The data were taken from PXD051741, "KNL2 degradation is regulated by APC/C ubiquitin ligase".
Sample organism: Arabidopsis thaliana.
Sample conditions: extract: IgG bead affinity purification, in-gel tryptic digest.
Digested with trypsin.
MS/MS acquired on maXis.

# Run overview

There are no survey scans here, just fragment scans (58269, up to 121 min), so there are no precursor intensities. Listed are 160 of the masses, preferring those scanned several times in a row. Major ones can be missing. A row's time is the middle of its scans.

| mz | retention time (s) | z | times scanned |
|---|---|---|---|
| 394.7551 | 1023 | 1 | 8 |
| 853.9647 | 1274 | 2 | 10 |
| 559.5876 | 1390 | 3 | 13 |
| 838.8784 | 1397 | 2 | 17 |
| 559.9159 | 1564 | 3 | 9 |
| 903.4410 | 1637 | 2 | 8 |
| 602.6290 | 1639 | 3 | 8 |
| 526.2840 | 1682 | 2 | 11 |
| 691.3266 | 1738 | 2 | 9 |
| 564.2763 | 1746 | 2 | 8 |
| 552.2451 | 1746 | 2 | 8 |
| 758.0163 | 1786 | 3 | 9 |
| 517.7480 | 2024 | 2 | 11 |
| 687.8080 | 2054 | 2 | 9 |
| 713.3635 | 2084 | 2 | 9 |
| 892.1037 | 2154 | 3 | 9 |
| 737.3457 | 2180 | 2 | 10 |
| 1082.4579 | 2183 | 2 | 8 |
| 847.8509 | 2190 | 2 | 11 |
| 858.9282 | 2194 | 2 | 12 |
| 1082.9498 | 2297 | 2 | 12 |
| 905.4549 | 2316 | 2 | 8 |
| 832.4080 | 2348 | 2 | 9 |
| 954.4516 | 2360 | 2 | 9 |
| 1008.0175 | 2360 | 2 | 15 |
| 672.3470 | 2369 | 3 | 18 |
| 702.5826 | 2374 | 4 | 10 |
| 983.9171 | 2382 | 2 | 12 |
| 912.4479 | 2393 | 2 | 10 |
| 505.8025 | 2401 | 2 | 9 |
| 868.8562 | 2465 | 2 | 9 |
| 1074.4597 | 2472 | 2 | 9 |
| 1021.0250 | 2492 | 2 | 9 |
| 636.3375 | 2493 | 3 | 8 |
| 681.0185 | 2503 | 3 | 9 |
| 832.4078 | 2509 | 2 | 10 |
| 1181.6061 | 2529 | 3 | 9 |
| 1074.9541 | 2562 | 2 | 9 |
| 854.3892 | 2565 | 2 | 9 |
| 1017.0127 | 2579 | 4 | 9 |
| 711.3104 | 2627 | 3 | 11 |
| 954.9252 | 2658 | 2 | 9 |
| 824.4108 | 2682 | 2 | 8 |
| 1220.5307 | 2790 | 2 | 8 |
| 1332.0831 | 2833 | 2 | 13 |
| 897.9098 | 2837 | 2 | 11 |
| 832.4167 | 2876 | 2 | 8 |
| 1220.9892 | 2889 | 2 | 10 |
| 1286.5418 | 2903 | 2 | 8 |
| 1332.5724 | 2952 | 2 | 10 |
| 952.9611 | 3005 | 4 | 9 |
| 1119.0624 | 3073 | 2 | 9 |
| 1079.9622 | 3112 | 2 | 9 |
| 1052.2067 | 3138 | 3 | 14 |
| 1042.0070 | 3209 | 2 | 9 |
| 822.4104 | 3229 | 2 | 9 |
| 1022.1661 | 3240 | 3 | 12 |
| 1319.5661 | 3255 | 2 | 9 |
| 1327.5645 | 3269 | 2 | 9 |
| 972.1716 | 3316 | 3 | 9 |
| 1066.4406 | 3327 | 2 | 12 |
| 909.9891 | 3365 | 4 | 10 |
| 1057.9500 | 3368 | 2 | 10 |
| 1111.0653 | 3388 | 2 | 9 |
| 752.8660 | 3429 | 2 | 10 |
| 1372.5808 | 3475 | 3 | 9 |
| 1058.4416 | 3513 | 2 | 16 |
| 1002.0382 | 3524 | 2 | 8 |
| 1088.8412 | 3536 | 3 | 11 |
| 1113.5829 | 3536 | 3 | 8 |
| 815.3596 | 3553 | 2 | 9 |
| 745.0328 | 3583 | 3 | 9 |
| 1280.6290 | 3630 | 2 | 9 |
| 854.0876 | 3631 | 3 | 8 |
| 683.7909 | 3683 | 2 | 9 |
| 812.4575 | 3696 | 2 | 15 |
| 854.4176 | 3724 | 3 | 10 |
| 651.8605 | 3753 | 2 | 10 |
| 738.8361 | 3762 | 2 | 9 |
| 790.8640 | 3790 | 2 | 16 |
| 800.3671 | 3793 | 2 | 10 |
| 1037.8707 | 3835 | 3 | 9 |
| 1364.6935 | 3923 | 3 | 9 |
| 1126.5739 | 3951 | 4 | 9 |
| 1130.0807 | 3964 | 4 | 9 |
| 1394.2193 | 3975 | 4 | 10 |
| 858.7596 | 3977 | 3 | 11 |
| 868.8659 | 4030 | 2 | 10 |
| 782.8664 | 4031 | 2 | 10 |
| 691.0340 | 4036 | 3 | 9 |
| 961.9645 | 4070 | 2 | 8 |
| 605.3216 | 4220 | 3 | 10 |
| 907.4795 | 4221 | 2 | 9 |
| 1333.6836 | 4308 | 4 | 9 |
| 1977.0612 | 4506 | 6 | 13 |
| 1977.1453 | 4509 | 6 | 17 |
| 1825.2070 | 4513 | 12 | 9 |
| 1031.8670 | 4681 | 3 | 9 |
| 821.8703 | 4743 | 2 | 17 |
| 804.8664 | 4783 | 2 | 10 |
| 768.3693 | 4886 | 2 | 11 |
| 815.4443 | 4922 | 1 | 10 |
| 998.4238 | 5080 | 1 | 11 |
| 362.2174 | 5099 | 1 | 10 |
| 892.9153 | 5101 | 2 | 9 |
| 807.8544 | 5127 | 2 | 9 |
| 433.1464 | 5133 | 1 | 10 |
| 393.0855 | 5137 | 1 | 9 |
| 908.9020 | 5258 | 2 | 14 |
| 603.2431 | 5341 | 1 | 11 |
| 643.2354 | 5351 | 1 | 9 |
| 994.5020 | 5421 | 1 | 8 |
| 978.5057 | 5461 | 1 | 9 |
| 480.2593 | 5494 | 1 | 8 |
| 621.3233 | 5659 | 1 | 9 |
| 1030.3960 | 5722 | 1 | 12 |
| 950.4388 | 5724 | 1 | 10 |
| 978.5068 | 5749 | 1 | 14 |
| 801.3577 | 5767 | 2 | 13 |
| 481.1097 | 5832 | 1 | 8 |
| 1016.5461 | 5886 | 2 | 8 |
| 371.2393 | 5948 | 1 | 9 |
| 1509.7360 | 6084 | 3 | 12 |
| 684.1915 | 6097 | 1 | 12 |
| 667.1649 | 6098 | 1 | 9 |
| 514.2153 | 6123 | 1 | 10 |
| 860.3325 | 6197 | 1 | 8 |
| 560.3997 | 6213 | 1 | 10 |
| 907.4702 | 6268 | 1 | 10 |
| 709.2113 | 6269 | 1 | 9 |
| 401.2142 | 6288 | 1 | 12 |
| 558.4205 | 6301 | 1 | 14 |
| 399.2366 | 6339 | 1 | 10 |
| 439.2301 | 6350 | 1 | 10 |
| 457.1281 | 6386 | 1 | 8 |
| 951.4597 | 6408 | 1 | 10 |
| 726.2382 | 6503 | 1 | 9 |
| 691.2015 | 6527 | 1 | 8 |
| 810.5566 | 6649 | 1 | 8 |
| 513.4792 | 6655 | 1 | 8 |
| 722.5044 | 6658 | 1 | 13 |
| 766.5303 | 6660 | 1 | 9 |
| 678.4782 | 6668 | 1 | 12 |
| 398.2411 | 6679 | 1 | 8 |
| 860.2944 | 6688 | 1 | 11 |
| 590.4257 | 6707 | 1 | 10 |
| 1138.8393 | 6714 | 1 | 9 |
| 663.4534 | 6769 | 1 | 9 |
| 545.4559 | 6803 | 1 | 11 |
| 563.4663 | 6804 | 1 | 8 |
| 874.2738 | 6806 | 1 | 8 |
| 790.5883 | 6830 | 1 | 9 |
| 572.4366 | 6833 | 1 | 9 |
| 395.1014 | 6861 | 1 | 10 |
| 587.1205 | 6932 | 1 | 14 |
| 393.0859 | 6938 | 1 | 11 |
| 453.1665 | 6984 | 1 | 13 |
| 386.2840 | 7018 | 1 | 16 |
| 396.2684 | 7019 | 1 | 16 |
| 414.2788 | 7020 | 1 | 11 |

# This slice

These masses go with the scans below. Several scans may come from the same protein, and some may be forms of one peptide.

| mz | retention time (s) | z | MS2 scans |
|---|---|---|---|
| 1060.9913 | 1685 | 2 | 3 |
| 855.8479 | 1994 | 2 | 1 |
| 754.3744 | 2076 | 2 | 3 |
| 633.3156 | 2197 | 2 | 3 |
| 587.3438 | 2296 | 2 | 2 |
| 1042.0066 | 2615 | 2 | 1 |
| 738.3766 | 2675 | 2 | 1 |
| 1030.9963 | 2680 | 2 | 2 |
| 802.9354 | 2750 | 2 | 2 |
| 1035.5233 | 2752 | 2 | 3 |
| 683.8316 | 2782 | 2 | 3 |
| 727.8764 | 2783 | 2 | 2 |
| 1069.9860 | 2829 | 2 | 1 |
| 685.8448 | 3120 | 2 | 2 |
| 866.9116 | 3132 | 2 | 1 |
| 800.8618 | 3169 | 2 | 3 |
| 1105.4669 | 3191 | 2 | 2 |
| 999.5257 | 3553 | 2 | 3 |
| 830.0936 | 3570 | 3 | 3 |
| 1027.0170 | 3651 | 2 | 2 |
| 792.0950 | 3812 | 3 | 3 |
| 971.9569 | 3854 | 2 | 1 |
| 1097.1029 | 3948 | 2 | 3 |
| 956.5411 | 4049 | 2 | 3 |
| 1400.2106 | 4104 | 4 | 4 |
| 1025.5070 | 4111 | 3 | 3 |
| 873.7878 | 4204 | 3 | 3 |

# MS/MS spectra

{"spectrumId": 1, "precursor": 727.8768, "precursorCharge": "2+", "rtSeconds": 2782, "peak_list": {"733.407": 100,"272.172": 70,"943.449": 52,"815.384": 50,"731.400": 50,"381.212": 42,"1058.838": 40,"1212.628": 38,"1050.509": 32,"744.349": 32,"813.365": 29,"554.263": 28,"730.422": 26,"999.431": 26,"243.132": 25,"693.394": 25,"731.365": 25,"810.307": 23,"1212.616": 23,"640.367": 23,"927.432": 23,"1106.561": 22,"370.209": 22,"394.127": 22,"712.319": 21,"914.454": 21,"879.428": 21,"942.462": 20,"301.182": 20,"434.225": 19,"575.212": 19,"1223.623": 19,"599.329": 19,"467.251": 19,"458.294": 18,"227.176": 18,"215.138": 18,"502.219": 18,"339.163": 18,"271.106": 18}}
Proposed peptide: ELVGLQAIEDDPR (99%)
Protein: Nuclear pore complex protein NUP85 (NUP85, Q8RXH2)
Annotation: {"a2": 215.138, "b2": 243.132, "y2": 272.172, "int GLQA": 370.209, "b4-H2O": 381.212, "y4": 502.219, "b6": 640.367, "b7-H2O": 693.394, "y6": 744.349, "y7": 815.384, "y8": 943.449, "y11": 1212.616}

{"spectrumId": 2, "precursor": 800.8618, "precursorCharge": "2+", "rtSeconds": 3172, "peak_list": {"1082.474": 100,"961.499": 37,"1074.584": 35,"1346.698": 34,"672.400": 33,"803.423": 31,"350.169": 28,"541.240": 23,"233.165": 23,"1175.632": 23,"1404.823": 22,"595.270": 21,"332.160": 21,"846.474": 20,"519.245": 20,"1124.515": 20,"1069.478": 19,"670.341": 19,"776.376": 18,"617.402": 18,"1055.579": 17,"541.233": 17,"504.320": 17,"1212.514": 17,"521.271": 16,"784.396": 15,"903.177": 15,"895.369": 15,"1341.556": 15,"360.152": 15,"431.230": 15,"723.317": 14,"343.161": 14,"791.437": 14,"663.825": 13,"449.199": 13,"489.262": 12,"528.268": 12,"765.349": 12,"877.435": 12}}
Proposed peptide: FLEEPFDQFADDK (90%)
Protein: Probable E3 ubiquitin-protein ligase ARI2 (ARI2, Q84RR2)
Annotation: {"a2": 233.165, "b4": 519.245, "y5": 595.270, "y6": 723.317, "y9": 1082.474}

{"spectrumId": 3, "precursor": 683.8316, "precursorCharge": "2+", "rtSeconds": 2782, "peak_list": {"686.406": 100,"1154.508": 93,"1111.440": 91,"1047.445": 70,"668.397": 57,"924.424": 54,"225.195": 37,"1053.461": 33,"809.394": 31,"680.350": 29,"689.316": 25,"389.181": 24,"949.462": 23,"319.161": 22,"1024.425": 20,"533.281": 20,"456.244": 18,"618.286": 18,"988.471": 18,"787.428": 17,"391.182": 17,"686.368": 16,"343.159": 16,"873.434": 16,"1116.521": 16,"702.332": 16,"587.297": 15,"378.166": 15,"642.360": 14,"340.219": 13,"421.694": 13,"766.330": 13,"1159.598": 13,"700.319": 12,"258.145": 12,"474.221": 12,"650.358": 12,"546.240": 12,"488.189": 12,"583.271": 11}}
Proposed peptide: VLTEDEFWATR (99%)
Protein: General transcription and DNA repair factor IIH subunit TFB1-1 (TFB1-1, Q3ECP0)
Annotation: {"y4": 533.281, "y5": 680.350, "y6": 809.394, "y7": 924.424, "y8": 1053.461, "y9": 1154.508}

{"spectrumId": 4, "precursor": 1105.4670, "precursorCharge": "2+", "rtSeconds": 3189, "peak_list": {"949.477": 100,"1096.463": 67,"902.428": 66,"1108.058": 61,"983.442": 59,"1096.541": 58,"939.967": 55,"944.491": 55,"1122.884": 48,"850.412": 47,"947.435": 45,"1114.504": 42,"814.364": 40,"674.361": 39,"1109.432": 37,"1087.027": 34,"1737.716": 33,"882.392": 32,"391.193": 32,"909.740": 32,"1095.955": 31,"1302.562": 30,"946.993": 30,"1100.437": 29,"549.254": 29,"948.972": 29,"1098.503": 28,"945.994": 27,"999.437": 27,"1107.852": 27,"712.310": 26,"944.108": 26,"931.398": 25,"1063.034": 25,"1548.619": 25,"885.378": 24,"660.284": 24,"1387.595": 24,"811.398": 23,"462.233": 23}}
Proposed peptide: SDGTIGEYSWMTYGEAASER (90%)
Protein: Long chain acyl-CoA synthetase 7, peroxisomal (LACS7, Q8LKS5)
Annotation: {"y3": 391.193, "y4": 462.233, "b7": 660.284, "y8": 882.392, "y9": 983.442, "b10": 1096.463, "y10": 1114.504, "y12": 1387.595, "b14": 1548.619}

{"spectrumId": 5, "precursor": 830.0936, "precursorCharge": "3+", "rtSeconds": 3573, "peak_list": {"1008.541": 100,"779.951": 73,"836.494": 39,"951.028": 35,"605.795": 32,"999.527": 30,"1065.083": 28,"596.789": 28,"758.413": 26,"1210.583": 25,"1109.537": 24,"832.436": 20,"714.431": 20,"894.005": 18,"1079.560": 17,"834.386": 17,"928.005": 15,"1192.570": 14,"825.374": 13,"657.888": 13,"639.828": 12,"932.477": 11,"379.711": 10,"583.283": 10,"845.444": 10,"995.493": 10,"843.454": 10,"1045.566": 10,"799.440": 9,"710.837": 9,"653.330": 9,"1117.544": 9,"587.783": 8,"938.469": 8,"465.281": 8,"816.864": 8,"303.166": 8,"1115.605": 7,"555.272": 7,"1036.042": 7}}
Proposed peptide: SSGVSSEGISPFLQLPHFSDAVVK (60%)
Protein: DnaJ protein ERDJ2A (ERDJ2A, Q0WT48), if the peptide is right
Annotation: {"y14++": 799.440, "y17++": 928.005, "y9": 999.527, "y19++": 1036.042, "y20++": 1079.560}

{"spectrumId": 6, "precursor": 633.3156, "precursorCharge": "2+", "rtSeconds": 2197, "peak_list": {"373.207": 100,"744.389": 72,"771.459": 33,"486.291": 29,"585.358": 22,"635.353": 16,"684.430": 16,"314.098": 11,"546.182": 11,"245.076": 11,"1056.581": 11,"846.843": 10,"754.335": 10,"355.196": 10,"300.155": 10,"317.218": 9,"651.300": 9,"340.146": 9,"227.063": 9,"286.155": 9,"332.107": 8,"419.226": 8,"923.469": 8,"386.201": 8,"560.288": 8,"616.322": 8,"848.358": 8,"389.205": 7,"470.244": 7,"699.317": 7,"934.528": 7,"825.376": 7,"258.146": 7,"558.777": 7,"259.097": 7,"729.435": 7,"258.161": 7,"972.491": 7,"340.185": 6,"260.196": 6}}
Proposed peptide: EDSYSVVLPEK (99%)
Protein: Long chain acyl-CoA synthetase 7, peroxisomal (LACS7, Q8LKS5)
Annotation: {"b2-H2O": 227.063, "b2": 245.076, "y2-H2O": 258.146, "b3-H2O": 314.098, "b3": 332.107, "int LPE": 340.185, "y3-H2O": 355.196, "y3": 373.207, "y4": 486.291, "y5": 585.358, "y6": 684.430, "y7": 771.459, "y8": 934.528}

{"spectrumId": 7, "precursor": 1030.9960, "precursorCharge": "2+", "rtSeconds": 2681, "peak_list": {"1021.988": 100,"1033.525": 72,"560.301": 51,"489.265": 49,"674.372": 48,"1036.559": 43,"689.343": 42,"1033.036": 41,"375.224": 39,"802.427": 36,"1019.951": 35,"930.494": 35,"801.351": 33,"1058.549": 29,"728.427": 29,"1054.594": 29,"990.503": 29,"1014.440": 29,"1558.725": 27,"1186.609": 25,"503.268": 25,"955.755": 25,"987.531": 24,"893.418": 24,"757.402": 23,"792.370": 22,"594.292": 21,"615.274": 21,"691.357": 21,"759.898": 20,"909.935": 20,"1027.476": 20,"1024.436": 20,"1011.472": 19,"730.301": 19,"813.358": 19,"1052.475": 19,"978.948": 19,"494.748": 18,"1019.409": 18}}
Proposed peptide: QNLFEDQQQQLEANVEK (99%)
Protein: Probable E3 ubiquitin-protein ligase ARI2 (ARI2, Q84RR2)
Annotation: {"y3": 375.224, "y4": 489.265, "b4": 503.268, "y5": 560.301, "b5-NH3": 615.274, "y6": 689.343, "b6-NH3": 730.301, "y7": 802.427, "y15++": 909.935, "y8": 930.494, "p-H2O++": 1021.988, "y9": 1058.549, "y10": 1186.609, "y13": 1558.725}

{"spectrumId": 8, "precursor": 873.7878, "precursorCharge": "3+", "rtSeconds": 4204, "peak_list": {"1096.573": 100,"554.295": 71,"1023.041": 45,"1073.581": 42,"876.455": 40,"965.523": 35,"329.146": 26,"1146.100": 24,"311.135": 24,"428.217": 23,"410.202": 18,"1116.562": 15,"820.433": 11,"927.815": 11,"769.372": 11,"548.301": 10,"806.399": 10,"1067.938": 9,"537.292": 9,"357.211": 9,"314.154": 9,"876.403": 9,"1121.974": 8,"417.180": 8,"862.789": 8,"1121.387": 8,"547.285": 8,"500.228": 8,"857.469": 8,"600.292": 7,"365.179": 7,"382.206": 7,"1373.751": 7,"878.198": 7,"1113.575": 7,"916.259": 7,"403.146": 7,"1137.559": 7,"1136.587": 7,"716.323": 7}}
Proposed peptide: EAQVFDPFSILGLEPGVTDSEIKK (90%)
Protein: DnaJ protein ERDJ2A (ERDJ2A, Q0WT48)
Annotation: {"b3-H2O": 311.135, "b3": 329.146, "b4-H2O": 410.202, "b4": 428.217, "y10++": 537.292, "y7": 820.433, "y18++": 965.523, "y19++": 1023.041, "y10": 1073.581, "y20++": 1096.573, "y21++": 1146.100}

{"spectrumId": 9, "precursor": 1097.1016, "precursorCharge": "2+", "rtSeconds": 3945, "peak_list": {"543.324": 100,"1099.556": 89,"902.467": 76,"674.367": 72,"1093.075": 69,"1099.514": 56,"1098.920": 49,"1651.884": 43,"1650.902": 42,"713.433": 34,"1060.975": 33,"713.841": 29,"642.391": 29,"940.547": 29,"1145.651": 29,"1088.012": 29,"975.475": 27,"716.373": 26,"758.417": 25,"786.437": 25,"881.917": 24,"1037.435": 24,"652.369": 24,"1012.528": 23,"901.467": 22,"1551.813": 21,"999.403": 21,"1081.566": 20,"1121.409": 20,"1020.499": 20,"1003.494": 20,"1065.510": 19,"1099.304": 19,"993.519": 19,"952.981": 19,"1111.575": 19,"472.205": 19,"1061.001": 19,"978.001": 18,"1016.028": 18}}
Proposed peptide: PAVGVVELSQC[Carbamidomethyl]IVQAVPLSAR (65%)
Protein: DnaJ protein ERDJ2A (ERDJ2A, Q0WT48), if the peptide is right
Annotation: {"y5": 543.324, "y6": 642.391, "b7": 652.369, "y7": 713.433, "y9": 940.547, "b15": 1551.813, "b16": 1650.902}

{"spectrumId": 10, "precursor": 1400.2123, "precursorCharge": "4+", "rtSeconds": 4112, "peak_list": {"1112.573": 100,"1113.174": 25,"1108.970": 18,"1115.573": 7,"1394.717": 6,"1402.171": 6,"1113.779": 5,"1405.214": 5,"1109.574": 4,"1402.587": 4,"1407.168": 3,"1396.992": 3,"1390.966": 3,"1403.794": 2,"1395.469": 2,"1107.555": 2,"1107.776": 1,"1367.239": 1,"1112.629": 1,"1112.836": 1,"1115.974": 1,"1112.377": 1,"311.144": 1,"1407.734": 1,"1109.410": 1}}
Proposed peptide: no reliable match

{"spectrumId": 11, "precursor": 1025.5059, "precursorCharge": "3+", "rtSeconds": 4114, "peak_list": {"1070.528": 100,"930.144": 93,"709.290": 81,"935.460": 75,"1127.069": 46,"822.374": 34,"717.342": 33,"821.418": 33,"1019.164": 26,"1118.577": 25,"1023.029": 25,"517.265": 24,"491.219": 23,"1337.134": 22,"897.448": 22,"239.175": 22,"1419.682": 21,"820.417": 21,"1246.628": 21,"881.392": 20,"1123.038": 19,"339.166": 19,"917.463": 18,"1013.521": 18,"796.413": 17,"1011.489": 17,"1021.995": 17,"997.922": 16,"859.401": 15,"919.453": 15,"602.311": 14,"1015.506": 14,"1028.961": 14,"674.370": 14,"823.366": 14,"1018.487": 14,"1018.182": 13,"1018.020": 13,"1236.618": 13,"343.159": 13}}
Proposed peptide: [Delta:H(2)C(2)]-VLYDAEISQIHQSVTDTNVILSMDNSR (30%)
Protein: Keratin, type II cytoskeletal 2 epidermal (KRT2, P35908, Homo sapiens) (or a close relative), a common contaminant, if the peptide is right
Annotation: {"b2": 239.175, "y4": 491.219, "b4": 517.265, "y6": 709.290, "b6": 717.342, "b14-H2O++": 796.413, "y7": 822.374, "b8": 917.463, "y8": 935.460, "y18++": 1015.506, "b19++": 1070.528, "y20++": 1123.038, "b20++": 1127.069, "y24++": 1337.134}

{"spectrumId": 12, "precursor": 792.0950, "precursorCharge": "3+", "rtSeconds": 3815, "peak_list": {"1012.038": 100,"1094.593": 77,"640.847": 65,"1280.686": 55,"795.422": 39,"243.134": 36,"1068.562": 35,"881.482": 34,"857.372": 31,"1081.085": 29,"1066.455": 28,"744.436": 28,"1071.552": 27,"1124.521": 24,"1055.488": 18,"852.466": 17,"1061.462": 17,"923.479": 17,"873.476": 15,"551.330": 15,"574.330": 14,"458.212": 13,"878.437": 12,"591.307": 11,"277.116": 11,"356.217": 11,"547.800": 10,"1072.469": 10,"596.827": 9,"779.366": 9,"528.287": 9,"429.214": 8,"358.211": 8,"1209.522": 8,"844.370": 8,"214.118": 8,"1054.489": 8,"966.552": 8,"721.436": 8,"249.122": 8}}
Proposed peptide: NVGTRPINLEPIFQGYIDSLK (90%)
Protein: Keratin, type II cytoskeletal 2 epidermal (KRT2, P35908, Homo sapiens) (or a close relative), a common contaminant
Annotation: {"b2": 214.118, "int PIF": 358.211, "b5": 528.287, "b10++": 547.800, "y11++": 640.847, "y7": 795.422, "b8": 852.466, "y8": 923.479, "y19++": 1081.085, "b10": 1094.593, "y11": 1280.686}

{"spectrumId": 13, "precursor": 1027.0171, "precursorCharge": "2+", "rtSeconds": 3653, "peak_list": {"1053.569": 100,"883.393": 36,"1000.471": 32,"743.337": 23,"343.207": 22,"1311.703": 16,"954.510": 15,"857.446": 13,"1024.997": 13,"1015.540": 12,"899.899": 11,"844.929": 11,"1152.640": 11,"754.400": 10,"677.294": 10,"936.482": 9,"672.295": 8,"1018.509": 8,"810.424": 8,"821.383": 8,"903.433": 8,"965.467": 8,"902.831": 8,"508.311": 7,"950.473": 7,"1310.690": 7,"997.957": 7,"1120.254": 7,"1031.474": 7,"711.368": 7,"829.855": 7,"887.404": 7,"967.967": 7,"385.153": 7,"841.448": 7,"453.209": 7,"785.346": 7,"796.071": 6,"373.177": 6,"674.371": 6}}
Proposed peptide: [Gln->pyro-Glu]-QLFGEGGASAVPVTEVGQPAR (90%)
Protein: Sorting nexin 2A (SNX2A, Q8L5Z7)
Annotation: {"y3": 343.207, "b7": 672.295, "y15-NH3++": 711.368, "b8": 743.337, "y8": 857.446, "b10-H2O": 883.393, "b11": 1000.471, "p-NH3++": 1018.509, "y10": 1053.569, "y11": 1152.640, "y13": 1310.690}

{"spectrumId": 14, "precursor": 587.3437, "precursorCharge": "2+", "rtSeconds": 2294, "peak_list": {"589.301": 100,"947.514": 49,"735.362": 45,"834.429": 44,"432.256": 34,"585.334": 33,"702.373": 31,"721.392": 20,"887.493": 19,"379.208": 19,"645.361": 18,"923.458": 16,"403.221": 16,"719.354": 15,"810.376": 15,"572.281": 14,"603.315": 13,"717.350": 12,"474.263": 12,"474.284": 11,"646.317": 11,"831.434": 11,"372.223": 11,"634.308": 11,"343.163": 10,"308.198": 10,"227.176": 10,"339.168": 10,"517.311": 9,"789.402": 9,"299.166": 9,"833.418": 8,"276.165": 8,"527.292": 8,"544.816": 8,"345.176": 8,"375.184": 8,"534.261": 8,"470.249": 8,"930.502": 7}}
Proposed peptide: LILVTSDVSAR (98%)
Protein: Probable DEAD-box ATP-dependent RNA helicase 48 (RH48, Q9C8S9) (or a close relative)
Annotation: {"b2": 227.176, "y4": 432.256, "y9++": 474.263, "y6": 634.308, "y7-H2O": 717.350, "y7": 735.362, "y8": 834.429, "y9": 947.514}

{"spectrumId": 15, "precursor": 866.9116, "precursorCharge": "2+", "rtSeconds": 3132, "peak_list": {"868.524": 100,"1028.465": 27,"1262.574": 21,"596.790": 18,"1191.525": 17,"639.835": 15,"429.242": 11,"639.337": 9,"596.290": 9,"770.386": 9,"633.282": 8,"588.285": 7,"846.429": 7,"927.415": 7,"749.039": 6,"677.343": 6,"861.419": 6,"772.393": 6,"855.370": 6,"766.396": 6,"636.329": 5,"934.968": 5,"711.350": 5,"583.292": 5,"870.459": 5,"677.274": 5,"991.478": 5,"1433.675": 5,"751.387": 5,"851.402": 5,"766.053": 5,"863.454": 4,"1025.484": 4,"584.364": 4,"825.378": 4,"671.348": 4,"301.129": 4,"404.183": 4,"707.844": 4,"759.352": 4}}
Proposed peptide: AGATGLAYTFFGDQDAK (90%)
Protein: DEAD-box ATP-dependent RNA helicase 46 (RH46, Q9LYJ9)
Annotation: {"y6": 633.282, "y13-H2O++": 707.844, "y8": 927.415, "y9": 1028.465, "y10": 1191.525, "y11": 1262.574}

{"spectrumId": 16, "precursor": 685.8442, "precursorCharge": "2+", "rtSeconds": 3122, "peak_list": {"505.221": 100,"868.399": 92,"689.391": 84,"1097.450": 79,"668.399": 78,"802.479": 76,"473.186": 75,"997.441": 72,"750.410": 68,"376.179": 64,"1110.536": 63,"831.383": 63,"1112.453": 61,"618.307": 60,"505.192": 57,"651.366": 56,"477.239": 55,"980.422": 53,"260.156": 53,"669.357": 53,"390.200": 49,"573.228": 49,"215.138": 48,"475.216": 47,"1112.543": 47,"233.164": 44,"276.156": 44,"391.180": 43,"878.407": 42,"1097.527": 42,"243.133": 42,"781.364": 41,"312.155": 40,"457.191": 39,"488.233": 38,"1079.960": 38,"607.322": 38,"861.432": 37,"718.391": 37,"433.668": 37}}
Proposed peptide: FLLESYIEDNK (99%)
Protein: Probable E3 ubiquitin-protein ligase ARI2 (ARI2, Q84RR2)
Annotation: {"a2": 233.164, "y3": 376.179, "y6++": 391.180, "y4": 505.221, "y5": 618.307, "y6": 781.364, "y7": 868.399, "y8-NH3": 980.422, "y8": 997.441, "b9": 1110.536}

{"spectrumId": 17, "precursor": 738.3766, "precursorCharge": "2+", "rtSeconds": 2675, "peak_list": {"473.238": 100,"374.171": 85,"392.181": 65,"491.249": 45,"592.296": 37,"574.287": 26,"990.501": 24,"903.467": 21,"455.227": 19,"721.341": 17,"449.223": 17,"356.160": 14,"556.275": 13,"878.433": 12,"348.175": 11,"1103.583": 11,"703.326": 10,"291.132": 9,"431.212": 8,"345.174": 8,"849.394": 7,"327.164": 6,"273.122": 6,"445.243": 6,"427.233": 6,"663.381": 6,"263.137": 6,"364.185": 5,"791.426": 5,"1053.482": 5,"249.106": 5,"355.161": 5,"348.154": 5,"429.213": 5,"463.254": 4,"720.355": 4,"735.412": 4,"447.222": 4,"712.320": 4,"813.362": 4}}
Proposed peptide: ESGVLSPALQGDFR (60%)
Protein: DnaJ protein ERDJ2A (ERDJ2A, Q0WT48), if the peptide is right
Annotation: {"b4-H2O": 355.161, "y8": 903.467, "y9": 990.501, "y10": 1103.583}

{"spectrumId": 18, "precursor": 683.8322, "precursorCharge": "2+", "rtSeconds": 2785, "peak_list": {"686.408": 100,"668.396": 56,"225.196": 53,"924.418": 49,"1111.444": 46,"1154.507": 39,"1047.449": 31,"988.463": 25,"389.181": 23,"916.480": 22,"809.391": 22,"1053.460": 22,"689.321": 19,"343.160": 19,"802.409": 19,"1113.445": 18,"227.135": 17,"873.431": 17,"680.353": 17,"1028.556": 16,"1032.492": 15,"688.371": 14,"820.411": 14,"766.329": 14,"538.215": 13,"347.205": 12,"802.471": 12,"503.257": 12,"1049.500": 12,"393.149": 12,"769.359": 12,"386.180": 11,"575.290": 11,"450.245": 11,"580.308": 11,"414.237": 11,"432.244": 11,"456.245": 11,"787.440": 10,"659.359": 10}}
Same precursor as scan 3 and at about the same time. The peaks in common include scan 3's y5, y6, y7, y8 and y9.
Proposed peptide: VLTEDEFWATR (99%)
Protein: General transcription and DNA repair factor IIH subunit TFB1-1 (TFB1-1, Q3ECP0)
Annotation: {"y3": 347.205, "y5": 680.353, "y6": 809.391, "y7": 924.418, "y8": 1053.460, "y9": 1154.507}

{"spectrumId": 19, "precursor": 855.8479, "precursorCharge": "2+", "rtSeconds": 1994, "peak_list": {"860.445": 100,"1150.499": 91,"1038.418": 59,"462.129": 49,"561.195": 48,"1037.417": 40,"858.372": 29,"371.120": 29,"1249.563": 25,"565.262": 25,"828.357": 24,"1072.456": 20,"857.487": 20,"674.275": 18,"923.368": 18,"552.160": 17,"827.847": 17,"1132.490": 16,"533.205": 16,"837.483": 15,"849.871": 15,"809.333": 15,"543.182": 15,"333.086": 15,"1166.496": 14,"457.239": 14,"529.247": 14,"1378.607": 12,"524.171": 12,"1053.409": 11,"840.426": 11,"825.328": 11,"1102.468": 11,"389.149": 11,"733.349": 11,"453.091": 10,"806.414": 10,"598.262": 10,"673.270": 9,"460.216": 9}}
Proposed peptide: unidentified

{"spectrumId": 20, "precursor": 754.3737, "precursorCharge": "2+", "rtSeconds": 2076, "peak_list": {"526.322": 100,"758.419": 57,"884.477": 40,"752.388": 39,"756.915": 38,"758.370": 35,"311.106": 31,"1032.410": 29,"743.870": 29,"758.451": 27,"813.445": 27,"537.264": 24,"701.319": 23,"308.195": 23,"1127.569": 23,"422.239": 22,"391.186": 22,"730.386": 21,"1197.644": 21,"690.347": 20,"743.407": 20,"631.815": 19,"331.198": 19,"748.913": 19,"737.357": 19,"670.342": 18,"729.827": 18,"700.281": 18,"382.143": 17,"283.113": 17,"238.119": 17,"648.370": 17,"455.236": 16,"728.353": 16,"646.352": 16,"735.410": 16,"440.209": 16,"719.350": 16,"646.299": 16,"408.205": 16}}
Proposed peptide: M[Oxidation]YAEIAASNPIPSK (90%)
Protein: Long chain acyl-CoA synthetase 7, peroxisomal (LACS7, Q8LKS5)
Annotation: {"a2": 283.113, "b2": 311.106, "y3": 331.198, "b3": 382.143, "y8": 813.445, "y9": 884.477, "y12": 1197.644}

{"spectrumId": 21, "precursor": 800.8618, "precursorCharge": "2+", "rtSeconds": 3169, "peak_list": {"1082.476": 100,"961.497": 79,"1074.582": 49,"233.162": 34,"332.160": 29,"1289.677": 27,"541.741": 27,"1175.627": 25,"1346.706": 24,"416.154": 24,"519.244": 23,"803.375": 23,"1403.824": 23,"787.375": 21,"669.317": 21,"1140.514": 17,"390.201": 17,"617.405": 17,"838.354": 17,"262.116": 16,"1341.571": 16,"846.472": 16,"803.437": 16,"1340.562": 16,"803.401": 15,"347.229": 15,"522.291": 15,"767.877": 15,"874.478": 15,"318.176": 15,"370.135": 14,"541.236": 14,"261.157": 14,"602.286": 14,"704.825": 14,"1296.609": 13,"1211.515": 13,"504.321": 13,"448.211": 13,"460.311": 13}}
Proposed peptide: FLEEPFDQFADDK (90%)
Protein: Probable E3 ubiquitin-protein ligase ARI2 (ARI2, Q84RR2)
Annotation: {"a2": 233.162, "b2": 261.157, "b3": 390.201, "b4": 519.244, "y9++": 541.741, "y7": 838.354, "y9": 1082.476, "y10": 1211.515, "y11": 1340.562, "y11 iso1": 1341.571}

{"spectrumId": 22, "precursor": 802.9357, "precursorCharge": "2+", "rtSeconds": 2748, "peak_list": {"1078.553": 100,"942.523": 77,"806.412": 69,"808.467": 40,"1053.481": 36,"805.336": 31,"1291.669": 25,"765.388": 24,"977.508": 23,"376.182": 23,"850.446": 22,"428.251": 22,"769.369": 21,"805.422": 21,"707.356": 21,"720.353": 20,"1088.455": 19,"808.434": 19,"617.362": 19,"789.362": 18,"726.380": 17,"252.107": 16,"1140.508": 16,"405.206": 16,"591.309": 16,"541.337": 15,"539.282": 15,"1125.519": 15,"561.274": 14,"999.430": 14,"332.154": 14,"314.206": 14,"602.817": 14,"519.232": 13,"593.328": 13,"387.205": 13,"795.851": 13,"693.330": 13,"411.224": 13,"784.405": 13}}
Proposed peptide: SLLNVTQTNLM[Oxidation]LNK (90%)
Protein: Nuclear pore complex protein NUP85 (NUP85, Q8RXH2)
Annotation: {"b3": 314.206, "b4-NH3": 411.224, "b4": 428.251, "y8": 977.508, "y9": 1078.553, "y11": 1291.669}

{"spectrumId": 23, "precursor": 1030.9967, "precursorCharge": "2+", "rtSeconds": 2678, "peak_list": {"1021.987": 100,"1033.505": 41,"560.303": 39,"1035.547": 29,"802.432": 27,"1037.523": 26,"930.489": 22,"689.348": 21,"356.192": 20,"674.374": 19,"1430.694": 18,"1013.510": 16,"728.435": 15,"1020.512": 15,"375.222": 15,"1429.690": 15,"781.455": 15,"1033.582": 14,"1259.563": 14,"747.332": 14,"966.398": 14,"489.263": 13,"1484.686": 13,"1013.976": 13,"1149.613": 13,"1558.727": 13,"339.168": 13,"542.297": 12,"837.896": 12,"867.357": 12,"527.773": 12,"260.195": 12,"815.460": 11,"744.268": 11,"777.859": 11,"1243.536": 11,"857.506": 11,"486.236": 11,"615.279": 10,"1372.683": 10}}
Same precursor as scan 7 and at about the same time. Recurring here: scan 7's y3, y4, y5, y6, y7, y8 and y13.
Proposed peptide: QNLFEDQQQQLEANVEK (99%)
Protein: Probable E3 ubiquitin-protein ligase ARI2 (ARI2, Q84RR2)
Annotation: {"b3-NH3": 339.168, "b3": 356.192, "y3": 375.222, "b4-NH3": 486.236, "y4": 489.263, "y5-H2O": 542.297, "y5": 560.303, "b5-NH3": 615.279, "y6": 689.348, "b6": 747.332, "y7": 802.432, "y8": 930.489, "p-H2O++": 1021.987, "b10": 1259.563, "y12": 1429.690, "y12 iso1": 1430.694, "y13": 1558.727}

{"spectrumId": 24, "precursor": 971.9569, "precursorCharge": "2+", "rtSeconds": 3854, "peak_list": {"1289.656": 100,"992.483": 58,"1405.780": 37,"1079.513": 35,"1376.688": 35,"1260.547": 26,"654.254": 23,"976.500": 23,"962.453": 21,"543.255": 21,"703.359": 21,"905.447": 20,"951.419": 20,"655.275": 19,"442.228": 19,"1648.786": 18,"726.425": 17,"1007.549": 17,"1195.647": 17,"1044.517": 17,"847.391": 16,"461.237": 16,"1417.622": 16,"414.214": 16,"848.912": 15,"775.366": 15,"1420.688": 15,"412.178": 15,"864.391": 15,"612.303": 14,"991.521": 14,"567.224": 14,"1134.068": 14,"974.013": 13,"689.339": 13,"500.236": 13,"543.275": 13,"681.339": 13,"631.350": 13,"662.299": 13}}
Proposed peptide: FM[Oxidation]GSGASPLSPDVMDFLR (90%)
Protein: Long chain acyl-CoA synthetase 7, peroxisomal (LACS7, Q8LKS5)
Annotation: {"b6": 567.224, "b7": 654.254, "y5": 681.339, "b9": 864.391, "b10": 951.419, "y8": 992.483, "y9": 1079.513, "y11": 1289.656, "y12": 1376.688, "y16": 1648.786}

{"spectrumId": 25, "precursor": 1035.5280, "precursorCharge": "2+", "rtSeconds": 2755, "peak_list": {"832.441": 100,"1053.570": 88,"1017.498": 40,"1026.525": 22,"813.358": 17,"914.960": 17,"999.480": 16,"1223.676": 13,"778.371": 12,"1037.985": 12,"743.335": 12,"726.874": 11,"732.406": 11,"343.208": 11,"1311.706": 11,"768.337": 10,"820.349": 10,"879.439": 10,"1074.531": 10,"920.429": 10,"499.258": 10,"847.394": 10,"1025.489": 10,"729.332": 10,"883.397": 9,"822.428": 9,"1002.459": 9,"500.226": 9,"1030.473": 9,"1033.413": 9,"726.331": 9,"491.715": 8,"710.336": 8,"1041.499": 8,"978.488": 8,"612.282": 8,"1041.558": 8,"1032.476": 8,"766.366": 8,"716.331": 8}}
Against scan 13, this peptide measures about 17.02 Da heavier. The peaks in common include scan 13's y3 and y10. Moved by the same mass: scan 13's b11 to 1017.498.
Proposed peptide: QLFGEGGASAVPVTEVGQPAR (60%)
Protein: Sorting nexin 2A (SNX2A, Q8L5Z7), if the peptide is right
Annotation: {"y3": 343.208, "b8-NH3": 743.335, "b9": 847.394, "y19++": 914.960, "b11-H2O": 999.480, "b11": 1017.498, "p-H2O++": 1026.525, "y10": 1053.570, "y12": 1223.676}

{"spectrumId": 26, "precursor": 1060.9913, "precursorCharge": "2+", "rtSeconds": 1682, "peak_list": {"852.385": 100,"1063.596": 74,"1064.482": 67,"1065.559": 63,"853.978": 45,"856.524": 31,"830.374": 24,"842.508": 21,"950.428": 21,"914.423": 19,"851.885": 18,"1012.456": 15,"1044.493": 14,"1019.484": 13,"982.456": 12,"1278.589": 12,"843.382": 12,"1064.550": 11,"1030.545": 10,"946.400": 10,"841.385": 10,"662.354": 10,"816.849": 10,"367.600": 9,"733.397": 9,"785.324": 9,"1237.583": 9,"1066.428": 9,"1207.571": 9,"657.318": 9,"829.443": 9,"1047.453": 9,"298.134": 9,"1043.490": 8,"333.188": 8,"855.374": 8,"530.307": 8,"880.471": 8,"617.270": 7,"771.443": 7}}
Proposed peptide: TGPISSNDAASGLGNASSGGSSAR (60%)
Protein: DEAD-box ATP-dependent RNA helicase 46 (RH46, Q9LYJ9), if the peptide is right
Annotation: {"y3": 333.188, "b7": 657.318, "b9": 843.382, "b10": 914.423, "y11": 950.428, "y14": 1207.571, "y15": 1278.589}

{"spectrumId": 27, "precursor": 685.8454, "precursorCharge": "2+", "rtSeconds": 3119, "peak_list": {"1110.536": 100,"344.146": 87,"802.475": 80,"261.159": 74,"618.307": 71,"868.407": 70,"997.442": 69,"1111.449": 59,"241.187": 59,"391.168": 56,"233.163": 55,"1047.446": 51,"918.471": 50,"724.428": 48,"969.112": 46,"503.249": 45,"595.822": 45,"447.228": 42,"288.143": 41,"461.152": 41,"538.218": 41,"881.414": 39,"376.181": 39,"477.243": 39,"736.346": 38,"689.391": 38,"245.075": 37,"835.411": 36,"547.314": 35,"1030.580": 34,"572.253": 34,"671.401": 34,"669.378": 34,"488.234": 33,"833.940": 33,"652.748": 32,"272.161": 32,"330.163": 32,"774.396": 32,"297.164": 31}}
Same precursor as scan 16 and at about the same time. Recurring here: that scan's b9, y3, y5, y7 and y8.
Proposed peptide: FLLESYIEDNK (99%)
Protein: Probable E3 ubiquitin-protein ligase ARI2 (ARI2, Q84RR2)
Annotation: {"a2": 233.163, "b2": 261.159, "int LES": 330.163, "y3": 376.181, "y5": 618.307, "y7": 868.407, "y8": 997.442, "b9": 1110.536}

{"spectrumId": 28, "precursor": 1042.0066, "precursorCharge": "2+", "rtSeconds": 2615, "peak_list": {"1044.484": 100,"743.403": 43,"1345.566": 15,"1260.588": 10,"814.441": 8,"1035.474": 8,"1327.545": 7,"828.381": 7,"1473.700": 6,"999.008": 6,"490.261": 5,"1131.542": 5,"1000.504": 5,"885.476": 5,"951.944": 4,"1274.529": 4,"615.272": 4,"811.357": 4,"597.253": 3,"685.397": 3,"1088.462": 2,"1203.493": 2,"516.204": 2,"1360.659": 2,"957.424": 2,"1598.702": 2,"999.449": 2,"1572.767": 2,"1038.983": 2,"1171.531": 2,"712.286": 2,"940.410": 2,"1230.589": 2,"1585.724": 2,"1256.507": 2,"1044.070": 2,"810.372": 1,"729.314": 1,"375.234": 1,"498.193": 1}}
Proposed peptide: GEIVVGGNSVTAGYFNNQEK (60%)
Protein: Long chain acyl-CoA synthetase 8 (LACS8, Q9SJD4), if the peptide is right
Annotation: {"y5-NH3": 615.272, "y8": 999.449, "y10": 1171.531, "y15": 1585.724}

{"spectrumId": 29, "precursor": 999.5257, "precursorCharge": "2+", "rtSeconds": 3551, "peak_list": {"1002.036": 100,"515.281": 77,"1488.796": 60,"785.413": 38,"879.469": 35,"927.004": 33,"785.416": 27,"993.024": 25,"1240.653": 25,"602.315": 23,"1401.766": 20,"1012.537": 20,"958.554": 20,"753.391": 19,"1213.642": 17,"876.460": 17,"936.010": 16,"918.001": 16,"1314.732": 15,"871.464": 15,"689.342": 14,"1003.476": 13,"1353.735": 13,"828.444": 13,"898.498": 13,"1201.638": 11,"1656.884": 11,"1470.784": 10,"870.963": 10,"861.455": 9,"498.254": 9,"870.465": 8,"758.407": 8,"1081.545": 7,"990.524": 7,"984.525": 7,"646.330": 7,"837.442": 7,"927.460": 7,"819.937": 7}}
Proposed peptide: NSQTTLLDLNLPAEAIER (90%)
Protein: Probable E3 ubiquitin-protein ligase ARI2 (ARI2, Q84RR2)
Annotation: {"b7": 758.407, "y7": 785.416, "y8": 898.498, "p-H2O++": 990.524, "y9": 1012.537, "b11": 1213.642, "y11": 1240.653, "y12": 1353.735}

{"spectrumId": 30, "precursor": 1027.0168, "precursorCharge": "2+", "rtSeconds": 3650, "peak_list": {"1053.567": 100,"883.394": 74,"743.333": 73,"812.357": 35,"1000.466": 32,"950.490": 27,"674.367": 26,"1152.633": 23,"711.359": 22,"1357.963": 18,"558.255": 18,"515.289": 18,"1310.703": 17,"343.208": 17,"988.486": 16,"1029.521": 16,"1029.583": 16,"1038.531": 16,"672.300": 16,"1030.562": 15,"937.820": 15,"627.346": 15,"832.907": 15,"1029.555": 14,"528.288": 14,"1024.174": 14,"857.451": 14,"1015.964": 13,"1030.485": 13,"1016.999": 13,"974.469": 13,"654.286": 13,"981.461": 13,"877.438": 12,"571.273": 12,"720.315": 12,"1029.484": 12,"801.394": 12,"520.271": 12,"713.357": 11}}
The same precursor as scan 13 and at about the same time. The peaks in common include that scan's b7, b8, b11, y3, y8, y10, y11 and y13.
Proposed peptide: [Gln->pyro-Glu]-QLFGEGGASAVPVTEVGQPAR (90%)
Protein: Sorting nexin 2A (SNX2A, Q8L5Z7)
Annotation: {"y3": 343.208, "y5": 528.288, "b5": 558.255, "b7-H2O": 654.286, "b7": 672.300, "b8": 743.333, "b9-H2O": 812.357, "y18-NH3++": 832.907, "y8": 857.451, "b10-H2O": 883.394, "b11": 1000.466, "y10": 1053.567, "y11": 1152.633, "y13": 1310.703}

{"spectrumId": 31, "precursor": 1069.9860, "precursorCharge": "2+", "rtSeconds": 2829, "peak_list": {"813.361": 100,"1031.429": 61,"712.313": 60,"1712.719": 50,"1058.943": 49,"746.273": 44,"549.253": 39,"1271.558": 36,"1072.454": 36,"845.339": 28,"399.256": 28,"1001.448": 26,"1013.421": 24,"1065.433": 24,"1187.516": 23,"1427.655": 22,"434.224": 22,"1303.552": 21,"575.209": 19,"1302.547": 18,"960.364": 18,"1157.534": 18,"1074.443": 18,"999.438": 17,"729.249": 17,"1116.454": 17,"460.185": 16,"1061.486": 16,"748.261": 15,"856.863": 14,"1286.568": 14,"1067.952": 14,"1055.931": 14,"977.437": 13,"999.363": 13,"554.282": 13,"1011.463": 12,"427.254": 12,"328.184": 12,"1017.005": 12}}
Proposed peptide: LVDVPEMNYTSDDQPYPR (60%)
Protein: Long chain acyl-CoA synthetase 7, peroxisomal (LACS7, Q8LKS5), if the peptide is right
Annotation: {"b3": 328.184, "a4": 399.256, "b4": 427.254, "y14++": 856.863, "y8": 977.437, "b9": 1061.486, "y14": 1712.719}

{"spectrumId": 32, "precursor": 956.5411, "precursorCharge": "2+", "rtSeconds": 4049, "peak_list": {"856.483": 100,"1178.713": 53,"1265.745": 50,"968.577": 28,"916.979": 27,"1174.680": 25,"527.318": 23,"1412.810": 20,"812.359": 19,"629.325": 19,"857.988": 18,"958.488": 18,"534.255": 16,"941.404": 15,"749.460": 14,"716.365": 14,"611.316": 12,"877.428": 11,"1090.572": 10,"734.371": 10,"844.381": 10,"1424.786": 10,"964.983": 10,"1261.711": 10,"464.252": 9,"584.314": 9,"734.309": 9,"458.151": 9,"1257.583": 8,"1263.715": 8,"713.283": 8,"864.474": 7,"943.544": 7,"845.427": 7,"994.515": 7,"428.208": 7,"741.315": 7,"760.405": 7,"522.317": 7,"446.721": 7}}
Proposed peptide: SLPTTFSPIPLQLLEQK (90%)
Protein: Serine hydroxymethyltransferase 7 (SHM7, Q84WV0)
Annotation: {"int PTTFS": 534.255, "b6-H2O": 629.325, "b7-H2O": 716.365, "b7": 734.371, "y15++": 856.483, "y8": 968.577, "y10": 1178.713, "y11": 1265.745, "y12": 1412.810}

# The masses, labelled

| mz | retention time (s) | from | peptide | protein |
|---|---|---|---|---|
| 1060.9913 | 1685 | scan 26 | TGPISSNDAASGLGNASSGGSSAR (uncertain) | RH46, if the peptide is right |
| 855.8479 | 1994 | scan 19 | unlabelled | - |
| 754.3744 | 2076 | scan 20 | M[Oxidation]YAEIAASNPIPSK | LACS7 |
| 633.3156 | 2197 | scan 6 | EDSYSVVLPEK | LACS7 |
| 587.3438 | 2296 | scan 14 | LILVTSDVSAR | RH48 (or a close relative) |
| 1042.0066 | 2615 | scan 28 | GEIVVGGNSVTAGYFNNQEK (uncertain) | LACS8, if the peptide is right |
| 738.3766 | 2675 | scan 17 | ESGVLSPALQGDFR (uncertain) | ERDJ2A, if the peptide is right |
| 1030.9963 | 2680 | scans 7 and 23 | QNLFEDQQQQLEANVEK | ARI2 |
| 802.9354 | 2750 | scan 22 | SLLNVTQTNLM[Oxidation]LNK | NUP85 |
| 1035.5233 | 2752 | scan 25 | QLFGEGGASAVPVTEVGQPAR (uncertain) | SNX2A, if the peptide is right |
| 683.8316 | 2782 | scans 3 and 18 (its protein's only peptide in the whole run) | VLTEDEFWATR | TFB1-1 (rests on one peptide) |
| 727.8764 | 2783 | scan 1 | ELVGLQAIEDDPR | NUP85 |
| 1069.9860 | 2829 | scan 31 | LVDVPEMNYTSDDQPYPR (uncertain) | LACS7, if the peptide is right |
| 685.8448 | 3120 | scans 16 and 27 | FLLESYIEDNK | ARI2 |
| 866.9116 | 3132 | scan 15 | AGATGLAYTFFGDQDAK | RH46 |
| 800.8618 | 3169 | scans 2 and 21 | FLEEPFDQFADDK | ARI2 |
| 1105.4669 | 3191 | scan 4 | SDGTIGEYSWMTYGEAASER | LACS7 |
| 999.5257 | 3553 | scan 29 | NSQTTLLDLNLPAEAIER | ARI2 |
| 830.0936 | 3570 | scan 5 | SSGVSSEGISPFLQLPHFSDAVVK (uncertain) | ERDJ2A, if the peptide is right |
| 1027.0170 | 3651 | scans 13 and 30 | [Gln->pyro-Glu]-QLFGEGGASAVPVTEVGQPAR | SNX2A |
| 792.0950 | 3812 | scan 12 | NVGTRPINLEPIFQGYIDSLK | KRT2 of Homo sapiens (or a close relative), a contaminant |
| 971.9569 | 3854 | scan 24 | FM[Oxidation]GSGASPLSPDVMDFLR | LACS7 |
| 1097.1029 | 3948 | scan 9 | PAVGVVELSQC[Carbamidomethyl]IVQAVPLSAR (uncertain) | ERDJ2A, if the peptide is right |
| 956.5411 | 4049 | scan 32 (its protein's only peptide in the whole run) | SLPTTFSPIPLQLLEQK | SHM7 (rests on one peptide) |
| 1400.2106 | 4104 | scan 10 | unlabelled | - |
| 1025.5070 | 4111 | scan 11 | [Delta:H(2)C(2)]-VLYDAEISQIHQSVTDTNVILSMDNSR (only a guess) | KRT2 of Homo sapiens (or a close relative), a contaminant, if the peptide is right |
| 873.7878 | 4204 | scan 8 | EAQVFDPFSILGLEPGVTDSEIKK | ERDJ2A |

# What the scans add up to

- Scans 1 and 22: 2 peptides of Nuclear pore complex protein NUP85 (NUP85, Q8RXH2). These scans cover residues 220-232 and 661-674 of its 716 residues.
- Scans 2, 7, 16, 21, 23, 27 and 29: 4 peptides of Probable E3 ubiquitin-protein ligase ARI2 (ARI2, Q84RR2). These scans cover residues 200-210, 438-454, 458-470 and 575-592 of its 593 residues.
- Scans 4, 6, 20 and 24: 4 peptides of Long chain acyl-CoA synthetase 7, peroxisomal (LACS7, Q8LKS5). These scans cover residues 45-55, 109-128, 420-437 and 686-699 of its 700 residues. Scan 31 may belong here too.